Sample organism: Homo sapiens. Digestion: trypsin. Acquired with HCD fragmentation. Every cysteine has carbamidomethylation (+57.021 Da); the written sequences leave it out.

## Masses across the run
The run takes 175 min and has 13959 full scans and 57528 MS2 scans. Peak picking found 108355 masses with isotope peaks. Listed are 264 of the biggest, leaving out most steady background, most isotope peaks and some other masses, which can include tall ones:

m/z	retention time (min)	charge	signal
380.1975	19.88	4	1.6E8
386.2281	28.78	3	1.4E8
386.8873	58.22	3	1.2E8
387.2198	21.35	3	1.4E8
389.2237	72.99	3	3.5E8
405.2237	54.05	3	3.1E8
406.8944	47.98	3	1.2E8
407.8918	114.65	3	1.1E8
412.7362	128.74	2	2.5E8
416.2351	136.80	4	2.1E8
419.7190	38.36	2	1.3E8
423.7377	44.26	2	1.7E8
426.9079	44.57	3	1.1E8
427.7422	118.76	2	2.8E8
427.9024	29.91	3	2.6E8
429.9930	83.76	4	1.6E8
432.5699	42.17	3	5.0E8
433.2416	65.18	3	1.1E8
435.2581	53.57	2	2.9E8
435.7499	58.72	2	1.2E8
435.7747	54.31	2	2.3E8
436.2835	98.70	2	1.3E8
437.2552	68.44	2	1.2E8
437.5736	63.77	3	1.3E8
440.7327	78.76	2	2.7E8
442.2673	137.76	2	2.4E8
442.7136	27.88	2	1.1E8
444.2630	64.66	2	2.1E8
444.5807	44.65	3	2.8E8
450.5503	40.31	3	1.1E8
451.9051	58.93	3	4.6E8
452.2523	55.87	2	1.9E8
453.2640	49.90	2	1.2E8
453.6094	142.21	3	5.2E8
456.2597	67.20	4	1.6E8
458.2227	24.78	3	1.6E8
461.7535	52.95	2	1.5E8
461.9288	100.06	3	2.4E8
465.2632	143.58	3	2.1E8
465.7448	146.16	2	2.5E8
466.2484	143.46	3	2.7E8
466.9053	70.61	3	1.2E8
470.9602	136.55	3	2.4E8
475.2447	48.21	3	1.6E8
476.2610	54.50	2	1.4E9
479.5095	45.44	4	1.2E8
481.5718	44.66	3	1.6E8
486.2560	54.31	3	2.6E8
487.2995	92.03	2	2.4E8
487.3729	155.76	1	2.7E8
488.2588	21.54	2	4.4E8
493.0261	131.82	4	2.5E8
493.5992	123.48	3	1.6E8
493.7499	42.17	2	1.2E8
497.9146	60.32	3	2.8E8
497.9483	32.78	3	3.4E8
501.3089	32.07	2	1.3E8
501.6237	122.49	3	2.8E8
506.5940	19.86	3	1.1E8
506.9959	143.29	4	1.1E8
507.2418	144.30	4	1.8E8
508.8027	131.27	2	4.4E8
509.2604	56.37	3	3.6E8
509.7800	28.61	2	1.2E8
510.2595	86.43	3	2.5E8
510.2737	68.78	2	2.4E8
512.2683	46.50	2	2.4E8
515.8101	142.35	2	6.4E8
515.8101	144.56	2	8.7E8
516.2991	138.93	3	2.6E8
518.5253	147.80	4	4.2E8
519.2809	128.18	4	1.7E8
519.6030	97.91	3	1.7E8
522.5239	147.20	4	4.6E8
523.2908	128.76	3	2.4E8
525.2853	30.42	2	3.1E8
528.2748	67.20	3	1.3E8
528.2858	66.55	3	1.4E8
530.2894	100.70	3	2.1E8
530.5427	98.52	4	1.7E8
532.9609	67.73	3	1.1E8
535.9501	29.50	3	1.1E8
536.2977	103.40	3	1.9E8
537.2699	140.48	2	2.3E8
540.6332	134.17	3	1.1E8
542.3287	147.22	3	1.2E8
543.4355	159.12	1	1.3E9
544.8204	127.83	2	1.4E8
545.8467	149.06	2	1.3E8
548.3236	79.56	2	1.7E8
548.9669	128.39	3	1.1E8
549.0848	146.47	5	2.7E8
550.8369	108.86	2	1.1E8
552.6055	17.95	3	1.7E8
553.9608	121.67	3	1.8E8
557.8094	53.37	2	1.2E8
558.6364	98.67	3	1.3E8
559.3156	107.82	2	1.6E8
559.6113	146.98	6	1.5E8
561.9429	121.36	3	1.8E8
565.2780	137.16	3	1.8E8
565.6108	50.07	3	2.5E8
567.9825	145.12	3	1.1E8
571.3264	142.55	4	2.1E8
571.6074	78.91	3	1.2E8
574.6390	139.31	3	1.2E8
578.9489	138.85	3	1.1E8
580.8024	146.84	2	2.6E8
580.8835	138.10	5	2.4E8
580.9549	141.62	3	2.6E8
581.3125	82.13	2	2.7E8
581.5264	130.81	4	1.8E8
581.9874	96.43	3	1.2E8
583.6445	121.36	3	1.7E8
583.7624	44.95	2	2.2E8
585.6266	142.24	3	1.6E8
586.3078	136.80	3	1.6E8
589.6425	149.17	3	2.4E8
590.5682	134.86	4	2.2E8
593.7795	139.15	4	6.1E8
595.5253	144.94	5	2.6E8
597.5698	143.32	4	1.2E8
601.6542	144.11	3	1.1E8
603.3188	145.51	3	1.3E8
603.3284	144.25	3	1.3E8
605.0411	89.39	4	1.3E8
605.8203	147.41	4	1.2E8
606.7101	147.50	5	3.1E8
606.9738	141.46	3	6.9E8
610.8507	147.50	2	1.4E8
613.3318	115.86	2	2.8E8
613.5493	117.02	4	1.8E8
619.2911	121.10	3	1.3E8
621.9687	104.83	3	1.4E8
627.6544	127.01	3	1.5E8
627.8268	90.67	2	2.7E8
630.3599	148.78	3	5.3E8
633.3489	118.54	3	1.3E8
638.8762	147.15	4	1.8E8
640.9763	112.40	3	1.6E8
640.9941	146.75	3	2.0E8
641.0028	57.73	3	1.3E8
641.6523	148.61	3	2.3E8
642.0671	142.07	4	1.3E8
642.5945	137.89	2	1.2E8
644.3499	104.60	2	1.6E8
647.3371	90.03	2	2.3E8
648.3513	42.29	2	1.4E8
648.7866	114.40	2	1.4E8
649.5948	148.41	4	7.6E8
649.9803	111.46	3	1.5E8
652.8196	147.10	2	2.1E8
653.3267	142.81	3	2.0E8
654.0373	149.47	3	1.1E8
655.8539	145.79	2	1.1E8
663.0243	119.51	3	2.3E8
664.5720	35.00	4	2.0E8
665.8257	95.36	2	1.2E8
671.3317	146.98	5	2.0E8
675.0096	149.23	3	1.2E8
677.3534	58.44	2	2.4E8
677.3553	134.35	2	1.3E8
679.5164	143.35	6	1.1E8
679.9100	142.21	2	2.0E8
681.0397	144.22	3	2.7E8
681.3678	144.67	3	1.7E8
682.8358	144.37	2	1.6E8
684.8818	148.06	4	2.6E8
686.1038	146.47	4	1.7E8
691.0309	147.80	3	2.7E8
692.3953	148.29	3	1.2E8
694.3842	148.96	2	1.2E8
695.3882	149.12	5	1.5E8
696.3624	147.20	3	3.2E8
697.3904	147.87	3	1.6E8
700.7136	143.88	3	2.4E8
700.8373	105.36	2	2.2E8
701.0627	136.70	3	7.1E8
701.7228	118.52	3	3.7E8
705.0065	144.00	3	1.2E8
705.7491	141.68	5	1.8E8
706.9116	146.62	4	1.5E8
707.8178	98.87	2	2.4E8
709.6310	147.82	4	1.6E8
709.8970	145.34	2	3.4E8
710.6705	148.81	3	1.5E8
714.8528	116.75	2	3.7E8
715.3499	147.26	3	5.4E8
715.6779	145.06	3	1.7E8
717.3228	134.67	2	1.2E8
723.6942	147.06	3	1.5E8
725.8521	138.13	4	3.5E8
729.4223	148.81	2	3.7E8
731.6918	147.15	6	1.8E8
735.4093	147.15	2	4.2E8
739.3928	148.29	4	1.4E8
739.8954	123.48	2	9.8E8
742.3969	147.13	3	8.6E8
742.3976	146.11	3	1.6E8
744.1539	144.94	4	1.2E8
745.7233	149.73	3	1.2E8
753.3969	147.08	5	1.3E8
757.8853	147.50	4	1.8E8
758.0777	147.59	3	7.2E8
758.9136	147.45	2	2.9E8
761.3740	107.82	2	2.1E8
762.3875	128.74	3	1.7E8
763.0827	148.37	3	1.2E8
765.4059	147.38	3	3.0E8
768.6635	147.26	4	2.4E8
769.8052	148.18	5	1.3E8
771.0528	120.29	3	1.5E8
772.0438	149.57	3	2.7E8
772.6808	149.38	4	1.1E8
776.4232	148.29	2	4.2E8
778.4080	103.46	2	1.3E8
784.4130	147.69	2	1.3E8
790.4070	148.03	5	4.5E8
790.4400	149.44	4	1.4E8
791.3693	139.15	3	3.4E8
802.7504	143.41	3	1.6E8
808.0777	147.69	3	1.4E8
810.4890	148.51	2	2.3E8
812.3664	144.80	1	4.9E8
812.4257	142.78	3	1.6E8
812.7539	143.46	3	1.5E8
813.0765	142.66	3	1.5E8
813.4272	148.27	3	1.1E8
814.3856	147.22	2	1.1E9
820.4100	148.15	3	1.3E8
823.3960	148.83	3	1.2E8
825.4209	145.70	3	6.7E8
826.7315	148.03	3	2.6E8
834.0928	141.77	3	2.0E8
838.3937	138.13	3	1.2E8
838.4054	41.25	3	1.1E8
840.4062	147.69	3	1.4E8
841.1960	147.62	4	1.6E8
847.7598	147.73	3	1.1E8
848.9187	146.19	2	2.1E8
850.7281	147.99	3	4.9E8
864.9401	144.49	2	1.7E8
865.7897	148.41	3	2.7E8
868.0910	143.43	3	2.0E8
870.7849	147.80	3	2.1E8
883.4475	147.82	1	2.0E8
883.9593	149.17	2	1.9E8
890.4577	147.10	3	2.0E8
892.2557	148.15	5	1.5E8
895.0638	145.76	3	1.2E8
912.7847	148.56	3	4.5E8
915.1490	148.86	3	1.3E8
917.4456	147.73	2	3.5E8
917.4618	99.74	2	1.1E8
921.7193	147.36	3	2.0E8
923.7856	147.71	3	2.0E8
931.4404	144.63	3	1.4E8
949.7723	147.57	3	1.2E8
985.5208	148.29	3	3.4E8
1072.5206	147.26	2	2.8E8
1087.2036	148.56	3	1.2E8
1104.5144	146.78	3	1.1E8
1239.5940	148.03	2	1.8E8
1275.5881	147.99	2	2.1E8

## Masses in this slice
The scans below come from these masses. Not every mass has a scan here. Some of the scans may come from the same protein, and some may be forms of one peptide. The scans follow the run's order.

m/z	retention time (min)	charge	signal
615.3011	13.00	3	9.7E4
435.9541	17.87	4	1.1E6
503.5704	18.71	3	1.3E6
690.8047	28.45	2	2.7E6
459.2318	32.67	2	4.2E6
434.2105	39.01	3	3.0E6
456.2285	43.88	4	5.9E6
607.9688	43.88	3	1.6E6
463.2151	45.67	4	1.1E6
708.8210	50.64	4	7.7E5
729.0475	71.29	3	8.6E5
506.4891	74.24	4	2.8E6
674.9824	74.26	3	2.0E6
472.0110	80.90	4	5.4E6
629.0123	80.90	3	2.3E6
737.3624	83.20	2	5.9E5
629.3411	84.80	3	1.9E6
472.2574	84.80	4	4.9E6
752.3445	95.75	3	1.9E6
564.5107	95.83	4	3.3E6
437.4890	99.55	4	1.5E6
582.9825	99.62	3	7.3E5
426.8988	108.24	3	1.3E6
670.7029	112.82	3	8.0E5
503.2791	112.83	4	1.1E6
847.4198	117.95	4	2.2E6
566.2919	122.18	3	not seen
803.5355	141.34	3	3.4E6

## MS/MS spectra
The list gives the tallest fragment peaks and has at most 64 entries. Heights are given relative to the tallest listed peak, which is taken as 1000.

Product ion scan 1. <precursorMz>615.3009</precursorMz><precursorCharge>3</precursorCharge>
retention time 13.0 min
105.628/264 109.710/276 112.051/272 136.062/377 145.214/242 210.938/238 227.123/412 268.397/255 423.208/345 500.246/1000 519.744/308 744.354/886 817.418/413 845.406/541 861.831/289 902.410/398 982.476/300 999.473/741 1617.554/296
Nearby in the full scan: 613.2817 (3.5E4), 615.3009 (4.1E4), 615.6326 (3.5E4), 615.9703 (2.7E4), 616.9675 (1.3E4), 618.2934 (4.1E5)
Annotation:
m/z 500.25: y(10)++
m/z 744.35: b(7)+
m/z 999.47: y(10)+
m/z 845.41: b(8)+
m/z 902.41: y(9)+
m/z 423.21: b(8)++
m/z 519.74: b(10)-H2O++
m/z 982.48: y(10)-NH3+
Interpretation: ARATESQTPNADQGAQAK (confidence 0.60)
Protein: Trophinin (TRO, Q12816), if the peptide is right

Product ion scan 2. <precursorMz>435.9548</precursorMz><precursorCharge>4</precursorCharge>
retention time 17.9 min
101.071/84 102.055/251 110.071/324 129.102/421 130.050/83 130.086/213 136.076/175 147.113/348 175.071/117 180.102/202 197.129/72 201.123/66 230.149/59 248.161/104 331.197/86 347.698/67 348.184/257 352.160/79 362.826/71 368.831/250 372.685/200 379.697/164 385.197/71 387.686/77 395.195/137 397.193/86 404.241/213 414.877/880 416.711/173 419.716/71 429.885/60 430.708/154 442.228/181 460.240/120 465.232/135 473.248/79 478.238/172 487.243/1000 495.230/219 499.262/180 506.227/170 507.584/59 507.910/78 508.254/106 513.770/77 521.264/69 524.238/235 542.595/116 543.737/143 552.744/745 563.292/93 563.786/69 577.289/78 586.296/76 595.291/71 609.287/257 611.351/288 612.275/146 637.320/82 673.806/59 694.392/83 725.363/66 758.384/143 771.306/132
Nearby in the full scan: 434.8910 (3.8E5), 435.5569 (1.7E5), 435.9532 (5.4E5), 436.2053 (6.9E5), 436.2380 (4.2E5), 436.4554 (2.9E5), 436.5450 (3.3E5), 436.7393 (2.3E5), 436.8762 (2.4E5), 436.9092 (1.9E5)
Annotation:
m/z 552.74: b(9)++
m/z 129.10: y(1)-H2O+
m/z 147.11: y(1)+
m/z 110.07: imm. H
m/z 609.29: b(10)++
m/z 102.06: imm. E
m/z 368.83: b(9)+++
m/z 524.24: y(4)+
m/z 495.23: b(8)++
m/z 130.09: y(1)-NH3+
m/z 506.23: y(4)-H2O+
m/z 430.71: b(7)++
m/z 543.74: b(9)-H2O++
m/z 395.20: y(3)+
m/z 460.24: y(4)-CH4SO+
m/z 175.07: a(2)+
m/z 542.60: y(13)+++
m/z 248.16: y(2)+
m/z 331.20: y(3)-CH4SO+
m/z 101.07: imm. Q
m/z 637.32: y(5)+
m/z 673.81: b(11)++
m/z 230.15: y(2)-H2O+
Interpretation: DSQHRVHEDIEM(ox)TK (confidence 0.99)
Protein: Excitatory amino acid transporter 2 (SLC1A2, P43004)

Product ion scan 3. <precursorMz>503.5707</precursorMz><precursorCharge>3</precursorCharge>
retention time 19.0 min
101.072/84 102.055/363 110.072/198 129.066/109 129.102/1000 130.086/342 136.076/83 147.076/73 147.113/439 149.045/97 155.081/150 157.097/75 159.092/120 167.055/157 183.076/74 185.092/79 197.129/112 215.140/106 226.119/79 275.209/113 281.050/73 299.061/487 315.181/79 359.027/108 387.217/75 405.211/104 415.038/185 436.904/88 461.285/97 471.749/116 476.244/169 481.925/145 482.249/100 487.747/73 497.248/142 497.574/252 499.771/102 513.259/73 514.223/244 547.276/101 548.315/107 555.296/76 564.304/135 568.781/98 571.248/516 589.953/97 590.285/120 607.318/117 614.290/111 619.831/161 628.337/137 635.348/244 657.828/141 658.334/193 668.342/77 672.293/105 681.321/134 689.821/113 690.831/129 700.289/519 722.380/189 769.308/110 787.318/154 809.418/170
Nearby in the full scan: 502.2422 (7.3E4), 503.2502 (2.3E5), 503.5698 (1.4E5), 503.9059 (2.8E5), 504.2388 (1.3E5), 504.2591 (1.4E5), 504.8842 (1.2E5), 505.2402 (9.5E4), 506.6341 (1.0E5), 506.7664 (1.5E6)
Annotation:
m/z 129.10: y(1)-H2O+
m/z 700.29: b(6)+
m/z 571.25: b(5)+
m/z 147.11: y(1)+
m/z 102.06: imm. E
m/z 130.09: y(1)-NH3+
m/z 497.57: precursor-H2O+++
m/z 635.35: y(5)+
m/z 722.38: y(6)+
m/z 809.42: y(7)+
m/z 787.32: b(7)+
m/z 159.09: imm. W
m/z 275.21: y(2)+
m/z 769.31: b(7)-H2O+
m/z 548.32: y(4)+
m/z 405.21: y(7)++
m/z 461.29: y(3)+
Interpretation: (carb)-ARENGESSSSWKK (confidence 0.75)
Protein: Calcium/calmodulin-dependent protein kinase type 1D (CAMK1D, Q8IU85), if the peptide is right

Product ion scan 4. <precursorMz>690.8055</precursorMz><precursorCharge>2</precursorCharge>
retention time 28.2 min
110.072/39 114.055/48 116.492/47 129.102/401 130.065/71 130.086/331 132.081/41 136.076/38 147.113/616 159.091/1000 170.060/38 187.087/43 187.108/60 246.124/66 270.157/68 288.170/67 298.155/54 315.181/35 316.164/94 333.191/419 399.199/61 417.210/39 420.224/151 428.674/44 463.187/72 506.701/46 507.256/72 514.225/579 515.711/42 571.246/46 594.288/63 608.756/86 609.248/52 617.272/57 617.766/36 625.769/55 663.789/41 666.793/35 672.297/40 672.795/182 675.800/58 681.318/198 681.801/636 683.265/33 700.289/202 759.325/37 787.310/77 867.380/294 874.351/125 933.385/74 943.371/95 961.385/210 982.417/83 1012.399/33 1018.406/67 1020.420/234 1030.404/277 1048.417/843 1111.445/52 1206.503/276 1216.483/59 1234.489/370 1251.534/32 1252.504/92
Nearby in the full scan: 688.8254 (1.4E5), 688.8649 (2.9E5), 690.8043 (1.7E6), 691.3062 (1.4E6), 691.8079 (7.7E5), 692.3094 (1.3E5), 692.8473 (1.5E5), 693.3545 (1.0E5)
Annotation:
m/z 159.09: imm. W
m/z 1048.42: b(10)+
m/z 681.80: precursor-H2O++
m/z 147.11: y(1)+
m/z 333.19: y(2)+
m/z 129.10: y(1)-H2O+
m/z 1234.49: b(11)+
m/z 130.09: y(1)-NH3+
m/z 867.38: y(8)+
m/z 1030.40: b(10)-H2O+
m/z 1206.50: a(11)+
m/z 961.39: b(9)+
m/z 700.29: b(6)+
m/z 681.32: y(6)+
m/z 420.22: y(3)+
m/z 874.35: b(8)+
m/z 943.37: b(9)-H2O+
m/z 316.16: y(2)-NH3+
m/z 608.76: b(11)-H2O++
m/z 507.26: y(4)+
m/z 594.29: y(5)+
m/z 1216.48: b(11)-H2O+
m/z 609.25: b(11)-NH3++
m/z 428.67: b(8)-H2O++
m/z 515.71: b(10)-H2O++
m/z 617.77: b(11)++
m/z 315.18: y(2)-H2O+
m/z 683.27: b(6)-NH3+
Interpretation: (carb)-ARENGESSSSWK (confidence 0.80)
Protein: Calcium/calmodulin-dependent protein kinase type 1D (CAMK1D, Q8IU85), if the peptide is right

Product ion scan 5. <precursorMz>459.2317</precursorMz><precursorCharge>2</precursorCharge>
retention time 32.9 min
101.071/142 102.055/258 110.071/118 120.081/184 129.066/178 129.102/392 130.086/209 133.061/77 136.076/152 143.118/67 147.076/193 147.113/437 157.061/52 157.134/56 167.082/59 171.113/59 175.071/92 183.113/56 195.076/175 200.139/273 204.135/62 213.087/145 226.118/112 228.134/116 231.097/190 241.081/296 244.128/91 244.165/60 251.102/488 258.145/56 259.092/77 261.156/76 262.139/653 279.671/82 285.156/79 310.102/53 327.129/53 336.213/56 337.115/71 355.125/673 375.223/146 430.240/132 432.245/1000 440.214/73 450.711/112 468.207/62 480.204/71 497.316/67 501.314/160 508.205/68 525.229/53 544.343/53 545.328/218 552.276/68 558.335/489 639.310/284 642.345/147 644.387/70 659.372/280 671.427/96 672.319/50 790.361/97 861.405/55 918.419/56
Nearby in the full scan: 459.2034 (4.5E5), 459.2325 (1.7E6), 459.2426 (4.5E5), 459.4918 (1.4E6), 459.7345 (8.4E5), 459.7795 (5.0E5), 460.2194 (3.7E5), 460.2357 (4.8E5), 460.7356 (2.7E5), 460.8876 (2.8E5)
Annotation:
m/z 432.25: y(4)+
m/z 355.13: b(3)-H2O+
m/z 262.14: y(2)+
m/z 147.11: y(1)+
m/z 129.10: y(1)-H2O+
m/z 241.08: b(2)-H2O+
m/z 659.37: y(6)+
m/z 200.14: int NL-CO
m/z 102.06: a(1)+
m/z 545.33: y(5)+
m/z 130.09: y(1)-NH3+
m/z 231.10: a(2)+
m/z 642.35: y(6)-NH3+
m/z 375.22: y(3)+
m/z 228.13: int NL
m/z 244.13: y(2)-H2O+
m/z 285.16: int NLG
m/z 259.09: b(2)+
m/z 143.12: int LG-CO
m/z 468.21: b(4)-H2O+
m/z 171.11: int LG
m/z 525.23: b(5)-H2O+
Interpretation: EENLGIDK (confidence 0.99)
Protein: Excitatory amino acid transporter 2 (SLC1A2, P43004)

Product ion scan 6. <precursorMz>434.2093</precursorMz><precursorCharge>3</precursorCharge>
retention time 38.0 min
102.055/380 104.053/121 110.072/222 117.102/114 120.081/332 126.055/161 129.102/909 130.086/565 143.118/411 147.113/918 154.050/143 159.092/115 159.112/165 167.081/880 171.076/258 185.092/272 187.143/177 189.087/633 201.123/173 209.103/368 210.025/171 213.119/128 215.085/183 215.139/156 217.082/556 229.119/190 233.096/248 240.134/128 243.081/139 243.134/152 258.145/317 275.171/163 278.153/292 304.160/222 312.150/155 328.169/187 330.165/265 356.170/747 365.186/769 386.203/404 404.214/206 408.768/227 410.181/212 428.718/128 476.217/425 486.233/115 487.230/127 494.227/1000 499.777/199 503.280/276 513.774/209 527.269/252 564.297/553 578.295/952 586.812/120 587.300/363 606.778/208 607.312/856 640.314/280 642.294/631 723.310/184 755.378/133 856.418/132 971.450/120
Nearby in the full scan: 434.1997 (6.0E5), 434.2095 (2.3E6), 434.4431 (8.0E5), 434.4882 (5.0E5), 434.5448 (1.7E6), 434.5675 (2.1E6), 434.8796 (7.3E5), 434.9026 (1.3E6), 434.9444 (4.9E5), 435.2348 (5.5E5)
Annotation:
m/z 189.09: a(2)+
m/z 642.29: y(5)+
m/z 217.08: b(2)+
m/z 102.06: imm. E
m/z 330.17: b(3)+
m/z 527.27: y(4)+
m/z 110.07: imm. H
m/z 312.15: b(3)-H2O+
m/z 755.38: y(6)+
m/z 856.42: y(7)+
m/z 428.72: y(7)++
m/z 971.45: y(8)+
m/z 486.23: y(8)++
Interpretation: SELDTIDSQHR (confidence 0.99)
Protein: Excitatory amino acid transporter 2 (SLC1A2, P43004)

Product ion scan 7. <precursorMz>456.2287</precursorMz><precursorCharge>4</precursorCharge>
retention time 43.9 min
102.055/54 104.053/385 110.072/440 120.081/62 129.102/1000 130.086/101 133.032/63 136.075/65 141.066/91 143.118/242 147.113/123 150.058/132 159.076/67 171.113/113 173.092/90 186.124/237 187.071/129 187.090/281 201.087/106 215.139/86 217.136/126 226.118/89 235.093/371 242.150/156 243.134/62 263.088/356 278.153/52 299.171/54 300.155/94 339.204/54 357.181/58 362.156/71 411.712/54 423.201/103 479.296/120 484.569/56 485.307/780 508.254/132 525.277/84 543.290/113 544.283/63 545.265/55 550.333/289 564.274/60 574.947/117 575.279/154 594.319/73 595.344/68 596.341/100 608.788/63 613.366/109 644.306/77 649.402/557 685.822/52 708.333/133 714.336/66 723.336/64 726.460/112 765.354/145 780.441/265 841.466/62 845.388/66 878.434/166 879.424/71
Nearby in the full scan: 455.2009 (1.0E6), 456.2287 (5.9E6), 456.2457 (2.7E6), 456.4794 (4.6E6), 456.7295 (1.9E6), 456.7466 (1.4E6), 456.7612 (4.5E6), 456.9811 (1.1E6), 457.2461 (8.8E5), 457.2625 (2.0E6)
Annotation:
m/z 110.07: imm. H
m/z 104.05: imm. M
m/z 143.12: a(2)+
m/z 575.28: y(17)+++ isotope
m/z 708.33: y(8)+
m/z 508.25: b(5)+
m/z 150.06: y(1)+
m/z 574.95: y(17)+++
m/z 171.11: b(2)+
m/z 423.20: y(9)++
m/z 300.16: b(3)+
m/z 845.39: y(9)+
m/z 564.27: y(6)+
m/z 484.57: y(14)+++
m/z 102.06: imm. E
m/z 278.15: y(2)+
Interpretation: VAEAHENIIHGSGATGKM (confidence 0.95)
Protein: Quinone oxidoreductase (CRYZ, Q08257)

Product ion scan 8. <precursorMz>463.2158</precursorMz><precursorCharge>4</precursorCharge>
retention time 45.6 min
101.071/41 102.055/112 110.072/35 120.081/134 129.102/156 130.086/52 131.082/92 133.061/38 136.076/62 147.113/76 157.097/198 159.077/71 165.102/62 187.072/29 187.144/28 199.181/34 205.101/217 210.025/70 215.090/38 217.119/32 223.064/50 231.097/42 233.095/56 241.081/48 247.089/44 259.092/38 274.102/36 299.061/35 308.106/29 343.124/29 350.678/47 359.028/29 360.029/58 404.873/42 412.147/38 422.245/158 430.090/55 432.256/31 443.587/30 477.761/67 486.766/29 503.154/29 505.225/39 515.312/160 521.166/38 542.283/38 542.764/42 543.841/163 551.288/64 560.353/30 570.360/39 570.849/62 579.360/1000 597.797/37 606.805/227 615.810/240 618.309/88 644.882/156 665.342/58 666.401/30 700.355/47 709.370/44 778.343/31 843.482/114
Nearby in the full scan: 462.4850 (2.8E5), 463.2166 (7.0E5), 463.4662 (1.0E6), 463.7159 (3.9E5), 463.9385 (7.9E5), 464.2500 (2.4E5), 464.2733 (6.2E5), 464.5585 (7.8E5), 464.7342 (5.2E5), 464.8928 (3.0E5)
Annotation:
m/z 615.81: y(9)++
m/z 606.81: y(9)-H2O++
m/z 422.25: y(6)++
m/z 129.10: y(1)-H2O+
m/z 843.48: y(6)+
m/z 102.06: imm. E
m/z 131.08: a(2)+
m/z 147.11: y(1)+
m/z 159.08: b(2)+
m/z 477.76: y(7)-H2O++
m/z 551.29: y(8)++
m/z 665.34: y(10)++
m/z 130.09: y(1)-NH3+
m/z 542.28: y(8)-H2O++
m/z 521.17: b(5)+
m/z 274.10: b(3)+
m/z 432.26: y(3)+
m/z 560.35: y(4)+
m/z 486.77: y(7)++
m/z 503.15: b(5)-H2O+
Interpretation: SADCSVEEEPWKREK (confidence 0.99)
Protein: Excitatory amino acid transporter 2 (SLC1A2, P43004)

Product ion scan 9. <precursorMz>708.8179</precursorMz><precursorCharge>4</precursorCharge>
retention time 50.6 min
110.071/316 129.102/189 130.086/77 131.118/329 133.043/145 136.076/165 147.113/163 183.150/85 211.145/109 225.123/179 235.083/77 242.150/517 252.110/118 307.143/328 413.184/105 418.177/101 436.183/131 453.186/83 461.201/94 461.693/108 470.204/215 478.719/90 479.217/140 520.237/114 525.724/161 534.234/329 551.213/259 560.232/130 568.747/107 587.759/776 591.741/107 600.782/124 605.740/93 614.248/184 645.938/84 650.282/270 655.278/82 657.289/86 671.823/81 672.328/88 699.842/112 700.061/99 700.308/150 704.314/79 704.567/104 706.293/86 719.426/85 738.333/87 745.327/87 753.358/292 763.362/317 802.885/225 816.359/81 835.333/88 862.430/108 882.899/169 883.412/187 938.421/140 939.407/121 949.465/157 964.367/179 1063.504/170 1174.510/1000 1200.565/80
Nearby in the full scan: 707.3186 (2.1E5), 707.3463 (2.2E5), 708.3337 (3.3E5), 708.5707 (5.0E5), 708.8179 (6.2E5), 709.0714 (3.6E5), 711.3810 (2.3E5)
Annotation:
m/z 534.23: b(9)++
m/z 307.14: y(2)+
m/z 763.36: y(6)+
m/z 110.07: imm. H
m/z 753.36: y(13)++
m/z 650.28: y(5)+
m/z 551.21: y(4)+
m/z 802.89: y(14)++
m/z 470.20: b(8)++
m/z 129.10: y(1)-H2O+
m/z 614.25: b(10)++
m/z 1063.50: y(9)+
m/z 882.90: y(15)++
m/z 136.08: imm. Y
m/z 147.11: y(1)+
m/z 525.72: b(9)-NH3++
m/z 949.47: y(8)+
m/z 133.04: imm. C(cam)
m/z 938.42: y(16)-NH3++
m/z 436.18: y(3)+
m/z 600.78: y(10)++
m/z 939.41: b(8)+
m/z 252.11: b(2)+
m/z 520.24: b(4)-NH3+
m/z 461.69: b(8)-NH3++
m/z 862.43: y(7)+
m/z 413.18: b(7)++
m/z 704.57: precursor-NH3++++ isotope
m/z 418.18: y(3)-H2O+
m/z 461.20: b(8)-H2O++
m/z 605.74: b(10)-NH3++
m/z 672.33: y(12)++ isotope
m/z 745.33: b(12)++
m/z 738.33: b(6)+
m/z 657.29: b(17)+++
m/z 655.28: b(11)-NH3++
m/z 671.82: y(12)++
m/z 816.36: b(14)++
m/z 1200.57: y(10)+
m/z 704.31: precursor-NH3++++
m/z 130.09: y(1)-NH3+
m/z 235.08: b(2)-NH3+
Interpretation: NHRESNSNQCVYAAHNSVIVDECK with an M+1 precursor (confidence 0.99)
Protein: Excitatory amino acid transporter 2 (SLC1A2, P43004)

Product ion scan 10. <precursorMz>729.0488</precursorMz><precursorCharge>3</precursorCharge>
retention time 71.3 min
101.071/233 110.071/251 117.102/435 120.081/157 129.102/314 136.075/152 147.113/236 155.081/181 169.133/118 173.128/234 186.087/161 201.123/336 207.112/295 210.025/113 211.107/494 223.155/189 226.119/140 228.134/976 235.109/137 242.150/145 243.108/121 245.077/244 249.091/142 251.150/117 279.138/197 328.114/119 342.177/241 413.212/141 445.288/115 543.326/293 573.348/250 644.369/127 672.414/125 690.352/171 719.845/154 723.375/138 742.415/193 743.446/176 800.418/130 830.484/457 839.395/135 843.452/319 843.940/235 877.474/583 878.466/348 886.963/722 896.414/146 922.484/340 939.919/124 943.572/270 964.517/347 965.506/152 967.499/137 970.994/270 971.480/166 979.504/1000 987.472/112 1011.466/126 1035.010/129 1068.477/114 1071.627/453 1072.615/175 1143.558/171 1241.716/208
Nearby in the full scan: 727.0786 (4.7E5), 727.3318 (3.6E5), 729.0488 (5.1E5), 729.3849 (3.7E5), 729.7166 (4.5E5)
Annotation:
m/z 979.50: y(19)++
m/z 228.13: b(2)+
m/z 886.96: y(17)++
m/z 211.11: b(2)-NH3+
m/z 830.48: y(8)+
m/z 1071.63: y(10)+
m/z 922.48: y(18)++
m/z 201.12: int LS
m/z 843.45: y(16)++
m/z 129.10: y(1)-H2O+
m/z 970.99: y(19)-NH3++
m/z 943.57: y(9)+
m/z 573.35: y(5)+
m/z 342.18: b(3)+
m/z 147.11: y(1)+
m/z 173.13: int LS-CO
m/z 101.07: imm. Q
m/z 1241.72: y(12)+
m/z 742.42: y(14)++
m/z 743.45: y(7)+
m/z 186.09: int NA
m/z 242.15: int IQ
m/z 413.21: b(4)+
m/z 723.38: precursor-NH3+++
m/z 1035.01: y(20)-NH3++
m/z 672.41: y(6)+
m/z 243.11: int QN
m/z 445.29: y(4)+
Interpretation: VQNASSDNQGIQLSAVQAARK (confidence 0.99)
Protein: Importin subunit alpha-3 (KPNA4, O00629)

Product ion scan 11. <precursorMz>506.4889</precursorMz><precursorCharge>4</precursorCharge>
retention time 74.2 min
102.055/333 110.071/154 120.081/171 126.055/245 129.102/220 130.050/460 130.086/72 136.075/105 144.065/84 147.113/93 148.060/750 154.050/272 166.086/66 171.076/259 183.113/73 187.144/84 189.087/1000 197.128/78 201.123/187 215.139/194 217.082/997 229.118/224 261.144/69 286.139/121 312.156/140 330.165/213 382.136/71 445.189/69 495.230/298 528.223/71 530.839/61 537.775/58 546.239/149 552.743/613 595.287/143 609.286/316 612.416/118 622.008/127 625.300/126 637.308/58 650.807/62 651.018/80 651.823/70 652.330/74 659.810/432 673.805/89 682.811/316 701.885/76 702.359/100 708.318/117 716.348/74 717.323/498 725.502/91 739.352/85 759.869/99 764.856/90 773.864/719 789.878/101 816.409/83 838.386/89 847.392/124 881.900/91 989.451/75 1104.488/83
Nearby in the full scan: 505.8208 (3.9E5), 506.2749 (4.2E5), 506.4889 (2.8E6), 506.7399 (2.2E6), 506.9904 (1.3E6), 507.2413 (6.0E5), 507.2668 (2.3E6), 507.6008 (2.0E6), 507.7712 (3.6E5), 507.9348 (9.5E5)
Compared with scan 6, the neutral mass is about 722.32 Da heavier. Recurring here: that scan's b(2)+ and b(3)+. Shifted by that mass, divided by the ion's charge: scan 6's y(7)++ to 789.88 (y(13)++ here), y(8)++ to 847.39 (y(14)++ here).
Annotation:
m/z 189.09: a(2)+
m/z 217.08: b(2)+
m/z 148.06: y(1)+
m/z 130.05: y(1)-H2O+
m/z 102.06: imm. E
m/z 682.81: y(11)++
m/z 229.12: int LD
m/z 330.17: b(3)+
m/z 215.14: int TI
m/z 201.12: int LD-CO
m/z 110.07: imm. H
m/z 546.24: b(5)+
m/z 312.16: b(3)-H2O+
m/z 625.30: y(10)++
m/z 847.39: y(14)++
m/z 789.88: y(13)++
m/z 759.87: b(13)++
m/z 881.90: b(15)++
m/z 838.39: y(14)-H2O++
m/z 673.81: y(11)-H2O++
m/z 739.35: y(12)++
m/z 187.14: int TI-CO
m/z 197.13: int TI-H2O
m/z 989.45: b(9)+
m/z 382.14: int HED
m/z 528.22: b(5)-H2O+
m/z 261.14: y(2)+
m/z 445.19: b(4)+
Interpretation: SELDTIDSQHRVHEDIE (confidence 0.99)
Protein: Excitatory amino acid transporter 2 (SLC1A2, P43004)

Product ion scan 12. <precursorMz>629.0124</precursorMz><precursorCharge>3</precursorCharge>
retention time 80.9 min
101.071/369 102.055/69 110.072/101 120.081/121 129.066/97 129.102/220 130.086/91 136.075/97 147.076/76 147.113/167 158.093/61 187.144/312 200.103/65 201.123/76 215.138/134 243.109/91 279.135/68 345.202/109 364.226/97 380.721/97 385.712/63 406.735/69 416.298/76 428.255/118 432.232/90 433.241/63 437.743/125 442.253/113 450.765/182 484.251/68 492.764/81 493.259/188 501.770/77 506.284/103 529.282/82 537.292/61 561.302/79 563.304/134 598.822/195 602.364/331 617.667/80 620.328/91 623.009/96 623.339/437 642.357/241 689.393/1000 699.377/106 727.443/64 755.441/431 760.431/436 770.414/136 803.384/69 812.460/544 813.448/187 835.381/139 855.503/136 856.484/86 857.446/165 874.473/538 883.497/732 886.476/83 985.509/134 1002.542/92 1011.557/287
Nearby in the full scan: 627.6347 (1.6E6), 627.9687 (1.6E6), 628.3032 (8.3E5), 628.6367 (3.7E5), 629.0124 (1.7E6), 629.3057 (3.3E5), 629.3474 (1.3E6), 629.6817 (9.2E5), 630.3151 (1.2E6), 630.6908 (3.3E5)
Annotation:
m/z 689.39: y(6)+
m/z 883.50: b(9)+
m/z 812.46: b(8)+
m/z 874.47: y(8)+
m/z 623.34: precursor-NH3+++
m/z 760.43: y(7)+
m/z 755.44: b(7)+
m/z 101.07: imm. Q
m/z 602.36: y(5)+
m/z 1011.56: b(10)+
m/z 642.36: b(6)+
m/z 129.10: y(1)-H2O+
m/z 598.82: b(12)++
m/z 493.26: y(9)-NH3++
m/z 147.11: y(1)+
m/z 857.45: y(8)-NH3+
m/z 855.50: a(9)+
m/z 985.51: y(9)-NH3+
m/z 563.30: b(11)++
m/z 437.74: y(8)++
m/z 442.25: b(9)++
m/z 345.20: y(6)++
m/z 506.28: b(10)++
m/z 129.07: int GA
m/z 380.72: y(7)++
m/z 623.01: precursor-H2O+++
m/z 1002.54: y(9)+
m/z 130.09: y(1)-NH3+
m/z 243.11: int QN
m/z 886.48: y(17)++
m/z 529.28: y(15)+++
m/z 492.76: y(9)-H2O++
m/z 501.77: y(9)++
m/z 201.12: b(2)+
m/z 416.30: y(3)+
m/z 102.06: imm. E
m/z 406.74: b(8)++
m/z 200.10: int AQ
m/z 727.44: a(7)+
m/z 537.29: y(10)++
Interpretation: LSVRDALGAQNASGERIK (confidence 0.99)
Protein: Asparaginyl-tRNA synthetase (NARS2, Q96I59)

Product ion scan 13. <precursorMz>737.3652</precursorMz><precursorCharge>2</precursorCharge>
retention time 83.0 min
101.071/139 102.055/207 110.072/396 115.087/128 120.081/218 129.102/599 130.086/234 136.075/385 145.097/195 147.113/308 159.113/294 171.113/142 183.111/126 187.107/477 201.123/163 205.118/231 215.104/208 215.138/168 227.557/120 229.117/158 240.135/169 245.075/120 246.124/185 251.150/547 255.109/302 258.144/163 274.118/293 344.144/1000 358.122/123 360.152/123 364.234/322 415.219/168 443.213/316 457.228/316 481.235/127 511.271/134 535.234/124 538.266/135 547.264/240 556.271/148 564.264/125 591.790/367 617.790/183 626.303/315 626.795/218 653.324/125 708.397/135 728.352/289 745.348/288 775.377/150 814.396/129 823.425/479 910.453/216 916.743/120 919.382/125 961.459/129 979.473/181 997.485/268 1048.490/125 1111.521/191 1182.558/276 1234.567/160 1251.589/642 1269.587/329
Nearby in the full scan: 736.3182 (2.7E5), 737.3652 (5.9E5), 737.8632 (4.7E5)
Annotation:
m/z 1251.59: b(13)-H2O+
m/z 251.15: b(2)+
m/z 823.43: b(8)+
m/z 187.11: y(2)-H2O+
m/z 110.07: imm. H
m/z 591.79: b(12)++
m/z 1269.59: b(13)+
m/z 364.23: b(3)+
m/z 626.30: b(13)-H2O++
m/z 728.35: precursor-H2O++
m/z 1182.56: b(12)+
m/z 997.49: b(10)+
m/z 547.26: b(11)-H2O++
m/z 205.12: y(2)+
m/z 626.80: b(13)-NH3++
m/z 910.45: b(9)+
m/z 1111.52: b(11)+
m/z 979.47: b(10)-H2O+
m/z 240.14: int LGS-H2O
m/z 201.12: int SL
m/z 258.14: int LGS
m/z 229.12: int LD
m/z 556.27: b(11)++
m/z 171.11: int LG
m/z 708.40: b(7)+
m/z 183.11: int SL-H2O
m/z 564.26: y(6)+
m/z 360.15: int SSNA
Interpretation: LHLGSSLDSSNASVS (confidence 0.99)
Protein: Calcium/calmodulin-dependent protein kinase type 1D (CAMK1D, Q8IU85)

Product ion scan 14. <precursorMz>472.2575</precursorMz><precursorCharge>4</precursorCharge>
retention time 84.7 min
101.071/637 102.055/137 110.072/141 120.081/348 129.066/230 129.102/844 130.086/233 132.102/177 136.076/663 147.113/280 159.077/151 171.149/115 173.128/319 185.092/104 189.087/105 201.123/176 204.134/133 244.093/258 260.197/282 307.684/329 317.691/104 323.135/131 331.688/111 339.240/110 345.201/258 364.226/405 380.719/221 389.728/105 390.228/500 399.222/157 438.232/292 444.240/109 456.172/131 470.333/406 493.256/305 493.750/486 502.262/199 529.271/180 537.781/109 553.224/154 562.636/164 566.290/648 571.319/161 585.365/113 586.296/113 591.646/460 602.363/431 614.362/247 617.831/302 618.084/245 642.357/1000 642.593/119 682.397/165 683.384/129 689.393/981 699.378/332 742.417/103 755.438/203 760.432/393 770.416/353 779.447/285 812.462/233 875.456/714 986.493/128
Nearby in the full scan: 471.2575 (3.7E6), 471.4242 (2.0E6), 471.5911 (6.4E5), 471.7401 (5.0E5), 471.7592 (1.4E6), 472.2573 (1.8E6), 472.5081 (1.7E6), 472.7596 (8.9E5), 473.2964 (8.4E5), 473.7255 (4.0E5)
Relative to scan 12, this peptide measures about 0.99 Da heavier. Shared peaks include that scan's b(7)+, b(8)+, y(1)+, y(5)+, y(6)+, y(6)++, y(7)+ and y(7)++. Moved by the same mass, divided by the ion's charge: that scan's y(8)+ to 875.46, y(8)++ to 438.23, y(9)++ to 502.26, y(10)++ to 537.78.
Annotation:
m/z 642.36: b(6)+
m/z 689.39: y(6)+
m/z 129.10: y(1)-H2O+
m/z 875.46: y(8)+
m/z 566.29: y(11)++
m/z 101.07: imm. Q
m/z 493.75: y(9)-NH3++
m/z 591.65: y(17)+++
m/z 602.36: y(5)+
m/z 760.43: y(7)+
m/z 173.13: a(2)+
m/z 493.26: y(9)-H2O++
m/z 438.23: y(8)++
m/z 260.20: y(2)+
m/z 147.11: y(1)+
m/z 244.09: int QN(deam)
m/z 345.20: y(6)++
m/z 614.36: a(6)+
m/z 812.46: b(8)+
m/z 130.09: y(1)-NH3+
m/z 129.07: int GA
m/z 380.72: y(7)++
m/z 755.44: b(7)+
m/z 502.26: y(9)++
m/z 529.27: y(10)-NH3++
m/z 201.12: b(2)+
m/z 562.64: y(16)+++
m/z 571.32: b(5)+
m/z 159.08: int AS
m/z 102.06: imm. E
m/z 986.49: y(9)-NH3+
m/z 537.78: y(10)++
m/z 742.42: y(7)-H2O+
Interpretation: LSVRDALGAQN(deam)ASGERIK (confidence 0.99)
Protein: Asparaginyl-tRNA synthetase (NARS2, Q96I59)

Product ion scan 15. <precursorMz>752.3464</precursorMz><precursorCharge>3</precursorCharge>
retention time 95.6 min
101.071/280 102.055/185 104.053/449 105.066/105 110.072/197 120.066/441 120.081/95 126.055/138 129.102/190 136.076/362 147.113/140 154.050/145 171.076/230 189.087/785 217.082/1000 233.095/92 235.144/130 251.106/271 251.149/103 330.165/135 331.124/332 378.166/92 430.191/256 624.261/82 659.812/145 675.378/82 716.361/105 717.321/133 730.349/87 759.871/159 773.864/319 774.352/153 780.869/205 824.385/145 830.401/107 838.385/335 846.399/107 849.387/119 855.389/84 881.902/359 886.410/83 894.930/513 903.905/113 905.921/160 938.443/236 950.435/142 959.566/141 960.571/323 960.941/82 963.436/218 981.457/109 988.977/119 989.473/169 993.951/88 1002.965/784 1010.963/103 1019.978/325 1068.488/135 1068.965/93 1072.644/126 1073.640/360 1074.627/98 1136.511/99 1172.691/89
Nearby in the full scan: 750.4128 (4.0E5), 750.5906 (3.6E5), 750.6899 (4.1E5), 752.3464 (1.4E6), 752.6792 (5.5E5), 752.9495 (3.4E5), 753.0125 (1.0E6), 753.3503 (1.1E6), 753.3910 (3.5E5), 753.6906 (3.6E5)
Against scan 11, this peptide measures about 232.09 Da heavier. Recurring here: that scan's b(2)+, b(3)+, b(13)++ and b(15)++. Shifted by that mass, divided by the ion's charge: that scan's y(13)++ to 905.92 (y(15)++ here), y(14)++ to 963.44 (y(16)++ here).
Annotation:
m/z 217.08: b(2)+
m/z 189.09: a(2)+
m/z 1002.97: b(17)++
m/z 104.05: imm. M
m/z 120.07: y(1)+
m/z 881.90: b(15)++
m/z 331.12: int DSQ
m/z 1019.98: y(17)++
m/z 101.07: imm. Q
m/z 251.11: y(2)+
m/z 938.44: b(16)++
m/z 963.44: y(16)++
m/z 110.07: imm. H
m/z 102.06: y(1)-H2O+
m/z 905.92: y(15)++
m/z 759.87: b(13)++
m/z 774.35: b(7)+
m/z 824.39: b(14)++
m/z 330.17: b(3)+
m/z 1068.49: b(18)++
m/z 846.40: y(14)-H2O++
m/z 1010.96: y(17)-H2O++
m/z 233.10: y(2)-H2O+
m/z 993.95: b(17)-H2O++
Interpretation: SELDTIDSQHRVHEDIEMT (confidence 0.99)
Protein: Excitatory amino acid transporter 2 (SLC1A2, P43004)

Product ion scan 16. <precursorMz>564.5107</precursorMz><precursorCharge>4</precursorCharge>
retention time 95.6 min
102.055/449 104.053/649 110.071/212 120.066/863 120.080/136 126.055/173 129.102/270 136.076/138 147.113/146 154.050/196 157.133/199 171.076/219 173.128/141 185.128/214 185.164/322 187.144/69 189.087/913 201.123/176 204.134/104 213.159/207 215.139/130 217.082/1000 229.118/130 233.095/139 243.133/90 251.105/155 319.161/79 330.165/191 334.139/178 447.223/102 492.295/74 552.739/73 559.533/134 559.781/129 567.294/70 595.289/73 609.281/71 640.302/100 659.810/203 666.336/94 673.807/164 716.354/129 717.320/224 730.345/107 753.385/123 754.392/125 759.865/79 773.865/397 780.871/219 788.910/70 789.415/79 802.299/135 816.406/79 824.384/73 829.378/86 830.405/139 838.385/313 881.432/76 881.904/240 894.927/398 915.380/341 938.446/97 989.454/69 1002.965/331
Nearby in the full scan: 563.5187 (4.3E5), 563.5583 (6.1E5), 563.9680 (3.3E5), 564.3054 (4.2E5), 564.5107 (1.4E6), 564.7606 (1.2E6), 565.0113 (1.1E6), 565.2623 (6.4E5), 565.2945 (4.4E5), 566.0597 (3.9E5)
The same neutral mass as scan 15, in a different charge state and at about the same time. Recurring here: that scan's b(3)+, b(13)++, b(14)++, b(15)++, b(16)++, b(17)++, y(1)+ and y(2)+.
Annotation:
m/z 217.08: b(2)+
m/z 189.09: a(2)+
m/z 120.07: y(1)+
m/z 104.05: imm. M
m/z 102.06: y(1)-H2O+
m/z 1002.97: b(17)++
m/z 881.90: b(15)++
m/z 110.07: imm. H
m/z 330.17: b(3)+
m/z 201.12: int LD-CO
m/z 251.11: y(2)+
m/z 233.10: y(2)-H2O+
m/z 215.14: int TI
m/z 229.12: int LD
m/z 938.45: b(16)++
m/z 243.13: int EL
m/z 759.87: b(13)++
m/z 824.38: b(14)++
m/z 187.14: int TI-CO
m/z 989.45: b(9)+
Interpretation: SELDTIDSQHRVHEDIEMT (confidence 0.99)
Protein: Excitatory amino acid transporter 2 (SLC1A2, P43004)

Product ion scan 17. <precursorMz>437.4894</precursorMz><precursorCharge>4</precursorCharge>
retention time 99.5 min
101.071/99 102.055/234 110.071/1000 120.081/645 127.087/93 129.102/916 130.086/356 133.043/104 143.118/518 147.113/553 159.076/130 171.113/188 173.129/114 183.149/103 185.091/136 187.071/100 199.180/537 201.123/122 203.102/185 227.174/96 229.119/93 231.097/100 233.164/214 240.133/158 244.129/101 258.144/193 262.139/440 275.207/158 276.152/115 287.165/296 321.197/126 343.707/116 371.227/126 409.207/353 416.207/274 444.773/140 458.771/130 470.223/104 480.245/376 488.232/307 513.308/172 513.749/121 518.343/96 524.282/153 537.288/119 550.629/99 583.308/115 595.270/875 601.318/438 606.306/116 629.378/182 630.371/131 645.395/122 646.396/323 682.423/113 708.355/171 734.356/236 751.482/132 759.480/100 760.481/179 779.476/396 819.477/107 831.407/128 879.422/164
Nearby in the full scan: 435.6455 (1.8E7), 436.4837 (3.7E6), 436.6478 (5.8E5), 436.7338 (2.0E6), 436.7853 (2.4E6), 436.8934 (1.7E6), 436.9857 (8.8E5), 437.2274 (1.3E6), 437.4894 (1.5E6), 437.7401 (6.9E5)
Annotation:
m/z 110.07: imm. H
m/z 129.10: y(1)-H2O+
m/z 147.11: y(1)+
m/z 779.48: b(7)+
m/z 130.09: y(1)-NH3+
m/z 416.21: y(7)++
m/z 734.36: y(6)+
m/z 102.06: imm. E
m/z 258.14: y(2)-H2O+
m/z 203.10: y(3)++
m/z 751.48: a(7)+
m/z 458.77: b(8)++
m/z 831.41: y(7)+
m/z 276.15: y(2)+
m/z 183.15: a(2)+
m/z 550.63: y(14)+++
Interpretation: PLARDLLHPSLEEEK (confidence 0.99)
Protein: Ribosomal protein eS27-like (RPS27L, Q71UM5)

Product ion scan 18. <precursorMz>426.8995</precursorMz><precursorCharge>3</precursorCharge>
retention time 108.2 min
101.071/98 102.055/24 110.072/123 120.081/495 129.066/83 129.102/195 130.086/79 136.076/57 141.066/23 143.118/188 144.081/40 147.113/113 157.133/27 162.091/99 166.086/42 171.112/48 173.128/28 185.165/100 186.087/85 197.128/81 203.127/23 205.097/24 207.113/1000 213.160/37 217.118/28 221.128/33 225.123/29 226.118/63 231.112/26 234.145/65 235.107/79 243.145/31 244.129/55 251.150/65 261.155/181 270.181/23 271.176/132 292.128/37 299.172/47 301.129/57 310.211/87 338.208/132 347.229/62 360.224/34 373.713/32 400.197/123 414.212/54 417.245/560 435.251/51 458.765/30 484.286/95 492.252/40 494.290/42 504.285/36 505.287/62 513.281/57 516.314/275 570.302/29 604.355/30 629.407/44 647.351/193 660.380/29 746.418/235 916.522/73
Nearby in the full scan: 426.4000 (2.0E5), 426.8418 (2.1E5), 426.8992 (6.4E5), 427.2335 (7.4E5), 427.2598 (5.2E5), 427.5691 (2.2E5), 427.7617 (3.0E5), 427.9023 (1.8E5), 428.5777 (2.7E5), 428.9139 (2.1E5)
Annotation:
m/z 207.11: a(2)+
m/z 120.08: imm. F
m/z 746.42: y(6)+
m/z 129.10: y(1)-H2O+
m/z 647.35: y(5)+
m/z 143.12: int GI-CO
m/z 400.20: int VYH
m/z 110.07: imm. H
m/z 147.11: y(1)+
m/z 185.17: int IV-CO
m/z 101.07: int GA-CO
m/z 484.29: y(4)+
m/z 186.09: int GAG
m/z 129.07: int GA
m/z 235.11: b(2)+
m/z 130.09: y(1)-NH3+
m/z 916.52: y(8)+
m/z 251.15: int HL
m/z 234.15: y(2)+
m/z 347.23: y(3)+
m/z 136.08: imm. Y
m/z 513.28: int IVYH
m/z 301.13: int YH
m/z 414.21: int YHL
m/z 171.11: int GI
m/z 299.17: int GAGI
m/z 292.13: b(3)+
m/z 213.16: int IV
m/z 373.71: y(6)++
m/z 458.77: y(8)++
m/z 217.12: y(2)-NH3+
m/z 205.10: int FG
m/z 270.18: int GIV
Interpretation: SFGAGIVYHLSK (confidence 0.99)
Protein: Excitatory amino acid transporter 2 (SLC1A2, P43004)

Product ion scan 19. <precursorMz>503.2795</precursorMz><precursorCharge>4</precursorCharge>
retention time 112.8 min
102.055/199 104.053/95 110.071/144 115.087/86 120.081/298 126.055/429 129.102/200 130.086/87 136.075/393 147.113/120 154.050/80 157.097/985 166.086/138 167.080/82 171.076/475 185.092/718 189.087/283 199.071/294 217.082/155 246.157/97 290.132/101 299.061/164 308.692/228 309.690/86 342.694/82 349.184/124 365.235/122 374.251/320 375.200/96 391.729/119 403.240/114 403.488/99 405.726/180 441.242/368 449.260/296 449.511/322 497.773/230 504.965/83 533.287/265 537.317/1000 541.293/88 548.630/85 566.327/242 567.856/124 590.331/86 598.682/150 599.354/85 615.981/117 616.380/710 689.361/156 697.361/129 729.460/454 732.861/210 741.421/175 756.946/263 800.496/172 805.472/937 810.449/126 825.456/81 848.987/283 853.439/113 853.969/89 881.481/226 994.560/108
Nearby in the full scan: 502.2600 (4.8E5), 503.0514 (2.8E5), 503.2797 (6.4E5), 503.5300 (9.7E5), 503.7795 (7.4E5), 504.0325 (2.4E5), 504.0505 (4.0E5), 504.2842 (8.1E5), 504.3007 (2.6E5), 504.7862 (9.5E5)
Annotation:
m/z 537.32: y(14)+++
m/z 157.10: int SP-CO
m/z 805.47: y(14)++
m/z 185.09: int SP
m/z 616.38: y(5)+
m/z 729.46: y(6)+
m/z 449.51: y(16)++++ isotope
m/z 374.25: y(3)+
m/z 449.26: y(16)++++
m/z 199.07: b(2)-H2O+
m/z 189.09: a(2)+
m/z 848.99: y(15)++
m/z 756.95: y(13)++
m/z 566.33: y(15)+++
m/z 308.69: y(5)++
m/z 129.10: y(1)-H2O+
m/z 102.06: a(1)+
m/z 800.50: y(7)+
m/z 217.08: b(2)+
m/z 598.68: y(16)+++
m/z 697.36: int PSVREQ
m/z 365.24: y(6)++
m/z 147.11: y(1)+
m/z 130.09: y(1)-NH3+
m/z 599.35: y(5)-NH3+
m/z 504.97: y(13)+++
m/z 167.08: int SP-H2O
Interpretation: ESPSPSVREQLALLEARK (confidence 0.99)
Protein: Coiled-coil and C2 domain-containing protein 1B (CC2D1B, Q5T0F9)

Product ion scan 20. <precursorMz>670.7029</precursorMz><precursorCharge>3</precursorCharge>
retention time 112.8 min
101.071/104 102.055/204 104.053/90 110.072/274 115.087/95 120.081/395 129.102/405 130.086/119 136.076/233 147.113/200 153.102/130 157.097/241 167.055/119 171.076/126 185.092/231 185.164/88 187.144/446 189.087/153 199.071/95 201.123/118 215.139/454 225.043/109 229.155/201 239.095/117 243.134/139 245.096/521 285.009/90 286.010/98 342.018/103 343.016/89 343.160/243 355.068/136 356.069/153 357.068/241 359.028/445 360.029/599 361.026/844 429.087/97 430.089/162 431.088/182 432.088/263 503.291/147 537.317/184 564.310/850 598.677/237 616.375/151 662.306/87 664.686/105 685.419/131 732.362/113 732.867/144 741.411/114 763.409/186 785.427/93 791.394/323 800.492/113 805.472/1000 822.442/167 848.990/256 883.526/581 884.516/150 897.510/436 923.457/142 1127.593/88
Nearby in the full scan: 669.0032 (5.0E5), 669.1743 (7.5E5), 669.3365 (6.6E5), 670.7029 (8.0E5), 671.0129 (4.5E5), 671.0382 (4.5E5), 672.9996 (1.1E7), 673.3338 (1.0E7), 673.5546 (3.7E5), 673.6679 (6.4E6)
The same neutral mass as scan 19, in a different charge state and at about the same time. The peaks in common include scan 19's y(1)+, y(5)+, y(7)+, y(14)++, y(15)++ and y(16)+++.
Annotation:
m/z 805.47: y(14)++
m/z 897.51: y(16)++
m/z 129.10: y(1)-H2O+
m/z 848.99: y(15)++
m/z 598.68: y(16)+++
m/z 102.06: a(1)+
m/z 147.11: y(1)+
m/z 189.09: a(2)+
m/z 616.38: y(5)+
m/z 503.29: y(4)+
m/z 130.09: y(1)-NH3+
m/z 800.49: y(7)+
m/z 101.07: imm. Q
m/z 199.07: b(2)-H2O+
Interpretation: ESPSPSVREQLALLEARK (confidence 0.90)
Protein: Coiled-coil and C2 domain-containing protein 1B (CC2D1B, Q5T0F9)

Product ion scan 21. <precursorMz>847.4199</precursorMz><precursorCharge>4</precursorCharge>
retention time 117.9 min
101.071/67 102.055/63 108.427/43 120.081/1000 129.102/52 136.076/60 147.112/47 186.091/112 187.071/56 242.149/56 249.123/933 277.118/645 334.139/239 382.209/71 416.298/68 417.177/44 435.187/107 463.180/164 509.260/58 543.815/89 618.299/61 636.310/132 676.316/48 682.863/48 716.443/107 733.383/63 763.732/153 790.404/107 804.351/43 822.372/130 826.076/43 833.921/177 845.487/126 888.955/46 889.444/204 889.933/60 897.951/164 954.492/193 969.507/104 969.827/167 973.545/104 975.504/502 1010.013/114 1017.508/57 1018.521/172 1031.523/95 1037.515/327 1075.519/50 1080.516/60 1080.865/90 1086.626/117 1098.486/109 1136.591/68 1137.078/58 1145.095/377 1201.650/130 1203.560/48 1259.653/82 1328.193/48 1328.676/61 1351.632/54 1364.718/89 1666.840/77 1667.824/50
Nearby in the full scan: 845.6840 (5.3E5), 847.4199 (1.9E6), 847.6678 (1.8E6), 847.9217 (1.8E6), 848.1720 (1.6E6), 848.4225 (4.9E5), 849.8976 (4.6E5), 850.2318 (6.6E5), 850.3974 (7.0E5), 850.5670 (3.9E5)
Annotation:
m/z 120.08: imm. F
m/z 249.12: a(2)+
m/z 277.12: b(2)+
m/z 975.50: y(26)+++
m/z 1145.10: y(20)++
m/z 1037.52: y(28)+++
m/z 334.14: b(3)+
m/z 889.44: y(15)-NH3++
m/z 954.49: y(16)++
m/z 833.92: y(14)++
m/z 1018.52: y(17)++
m/z 463.18: b(4)+
m/z 897.95: y(15)++
m/z 763.73: y(20)+++
m/z 636.31: int PATHTQ
m/z 1201.65: y(10)+
m/z 845.49: y(7)+
m/z 1086.63: y(9)+
m/z 1010.01: y(17)-NH3++
m/z 1098.49: b(10)+
m/z 435.19: b(8)++
m/z 716.44: y(6)+
m/z 790.40: y(13)++
m/z 973.55: y(8)+
m/z 1080.87: b(29)+++
m/z 543.82: y(9)++
m/z 1364.72: y(11)+
m/z 1259.65: y(22)++
m/z 1666.84: y(14)+
m/z 382.21: int QPGV
m/z 1136.59: y(20)-NH3++
m/z 416.30: y(3)+
m/z 101.07: imm. Q
m/z 102.06: imm. E
m/z 733.38: y(12)++
m/z 136.08: imm. Y
m/z 187.07: int EG
m/z 242.15: int QL
m/z 1351.63: b(13)+
m/z 129.10: y(1)-H2O+
m/z 682.86: y(11)++
m/z 676.32: b(13)++
m/z 1328.19: y(23)++
m/z 147.11: y(1)+
m/z 888.96: y(15)-H2O++
Interpretation: FEGEPATHTQPGVQLQSNTYDLQESNVRLK (confidence 0.99)
Protein: Septin-6 (SEPTIN6, Q14141)

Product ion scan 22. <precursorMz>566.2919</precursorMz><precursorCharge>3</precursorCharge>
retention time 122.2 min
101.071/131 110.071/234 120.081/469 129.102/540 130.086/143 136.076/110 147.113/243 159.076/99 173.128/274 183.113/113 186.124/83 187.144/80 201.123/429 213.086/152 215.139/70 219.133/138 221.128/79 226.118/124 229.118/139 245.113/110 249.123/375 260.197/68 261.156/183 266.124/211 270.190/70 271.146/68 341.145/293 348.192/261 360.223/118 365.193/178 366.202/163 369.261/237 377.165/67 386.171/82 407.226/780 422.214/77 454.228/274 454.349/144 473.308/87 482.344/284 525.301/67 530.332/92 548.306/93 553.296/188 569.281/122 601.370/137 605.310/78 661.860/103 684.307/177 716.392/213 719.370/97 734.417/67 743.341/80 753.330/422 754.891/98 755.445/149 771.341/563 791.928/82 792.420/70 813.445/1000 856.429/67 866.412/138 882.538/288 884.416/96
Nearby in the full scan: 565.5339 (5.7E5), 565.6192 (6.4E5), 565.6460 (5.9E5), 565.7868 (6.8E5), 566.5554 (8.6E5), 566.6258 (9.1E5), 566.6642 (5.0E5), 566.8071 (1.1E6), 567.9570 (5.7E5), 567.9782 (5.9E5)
Annotation:
m/z 813.45: y(7)+
m/z 407.23: y(7)++
m/z 771.34: b(8)+
m/z 129.10: y(1)-H2O+
m/z 120.08: imm. F
m/z 201.12: int SL
m/z 753.33: b(8)-H2O+
m/z 341.15: int PDQ
m/z 454.23: int LPDQ
m/z 173.13: int SL-CO
m/z 147.11: y(1)+
m/z 110.07: imm. H
m/z 716.39: y(6)+
m/z 266.12: b(3)+
m/z 553.30: int PDQLV
m/z 261.16: y(2)+
m/z 365.19: b(4)+
m/z 684.31: b(7)+
m/z 213.09: int PD
m/z 130.09: y(1)-NH3+
m/z 866.41: b(9)-H2O+
m/z 601.37: y(5)+
m/z 101.07: a(2)+
m/z 569.28: b(6)+
m/z 360.22: y(3)+
m/z 183.11: int SL-H2O
m/z 473.31: y(4)+
m/z 386.17: b(8)++
m/z 743.34: a(8)+
m/z 422.21: b(5)+
m/z 377.17: b(8)-H2O++
Interpretation: AGHVGFDSLPDQLVNK (confidence 0.99)
Protein: Septin-6 (SEPTIN6, Q14141)

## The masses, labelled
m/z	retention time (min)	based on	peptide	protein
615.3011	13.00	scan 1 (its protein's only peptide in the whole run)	ARATESQTPNADQGAQAK (uncertain)	TRO, if the peptide is right (rests on one peptide)
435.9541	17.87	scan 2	DSQHRVHEDIEM(ox)TK	SLC1A2
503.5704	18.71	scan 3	(carb)-ARENGESSSSWKK (uncertain)	CAMK1D, if the peptide is right
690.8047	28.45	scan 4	(carb)-ARENGESSSSWK (uncertain)	CAMK1D, if the peptide is right
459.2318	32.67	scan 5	EENLGIDK	SLC1A2
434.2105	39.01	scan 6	SELDTIDSQHR	SLC1A2
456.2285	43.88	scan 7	VAEAHENIIHGSGATGKM	CRYZ
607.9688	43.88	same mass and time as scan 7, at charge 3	VAEAHENIIHGSGATGKM	CRYZ
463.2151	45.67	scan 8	SADCSVEEEPWKREK	SLC1A2
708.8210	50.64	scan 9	NHRESNSNQCVYAAHNSVIVDECK with an M+1 precursor	SLC1A2
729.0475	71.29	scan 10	VQNASSDNQGIQLSAVQAARK	KPNA4
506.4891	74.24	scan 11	SELDTIDSQHRVHEDIE	SLC1A2
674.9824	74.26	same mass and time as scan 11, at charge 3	SELDTIDSQHRVHEDIE	SLC1A2
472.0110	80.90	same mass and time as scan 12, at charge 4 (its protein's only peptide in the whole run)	LSVRDALGAQNASGERIK	NARS2 (rests on one peptide)
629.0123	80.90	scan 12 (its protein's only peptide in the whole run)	LSVRDALGAQNASGERIK	NARS2 (rests on one peptide)
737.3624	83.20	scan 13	LHLGSSLDSSNASVS	CAMK1D
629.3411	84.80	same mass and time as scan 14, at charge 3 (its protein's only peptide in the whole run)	LSVRDALGAQN(deam)ASGERIK	NARS2 (rests on one peptide)
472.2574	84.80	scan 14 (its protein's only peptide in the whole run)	LSVRDALGAQN(deam)ASGERIK	NARS2 (rests on one peptide)
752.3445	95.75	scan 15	SELDTIDSQHRVHEDIEMT	SLC1A2
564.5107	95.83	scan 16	SELDTIDSQHRVHEDIEMT	SLC1A2
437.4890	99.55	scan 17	PLARDLLHPSLEEEK	RPS27L
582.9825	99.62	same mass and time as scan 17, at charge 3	PLARDLLHPSLEEEK	RPS27L
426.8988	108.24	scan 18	SFGAGIVYHLSK	SLC1A2
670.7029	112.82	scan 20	ESPSPSVREQLALLEARK	CC2D1B
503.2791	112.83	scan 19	ESPSPSVREQLALLEARK	CC2D1B
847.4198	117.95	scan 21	FEGEPATHTQPGVQLQSNTYDLQESNVRLK	SEPTIN6
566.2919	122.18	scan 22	AGHVGFDSLPDQLVNK	SEPTIN6
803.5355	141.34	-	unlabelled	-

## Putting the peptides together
- Scans 2, 5, 6, 8, 9, 11, 15, 16 and 18: 8 peptides of Excitatory amino acid transporter 2 (SLC1A2, P43004). These scans cover residues 376-383, 487-518, 528-551 and 560-574 of its 574 residues.
- Scans 21 and 22: 2 peptides of Septin-6 (SEPTIN6, Q14141). These scans cover residues 20-35 and 67-96 of its 434 residues.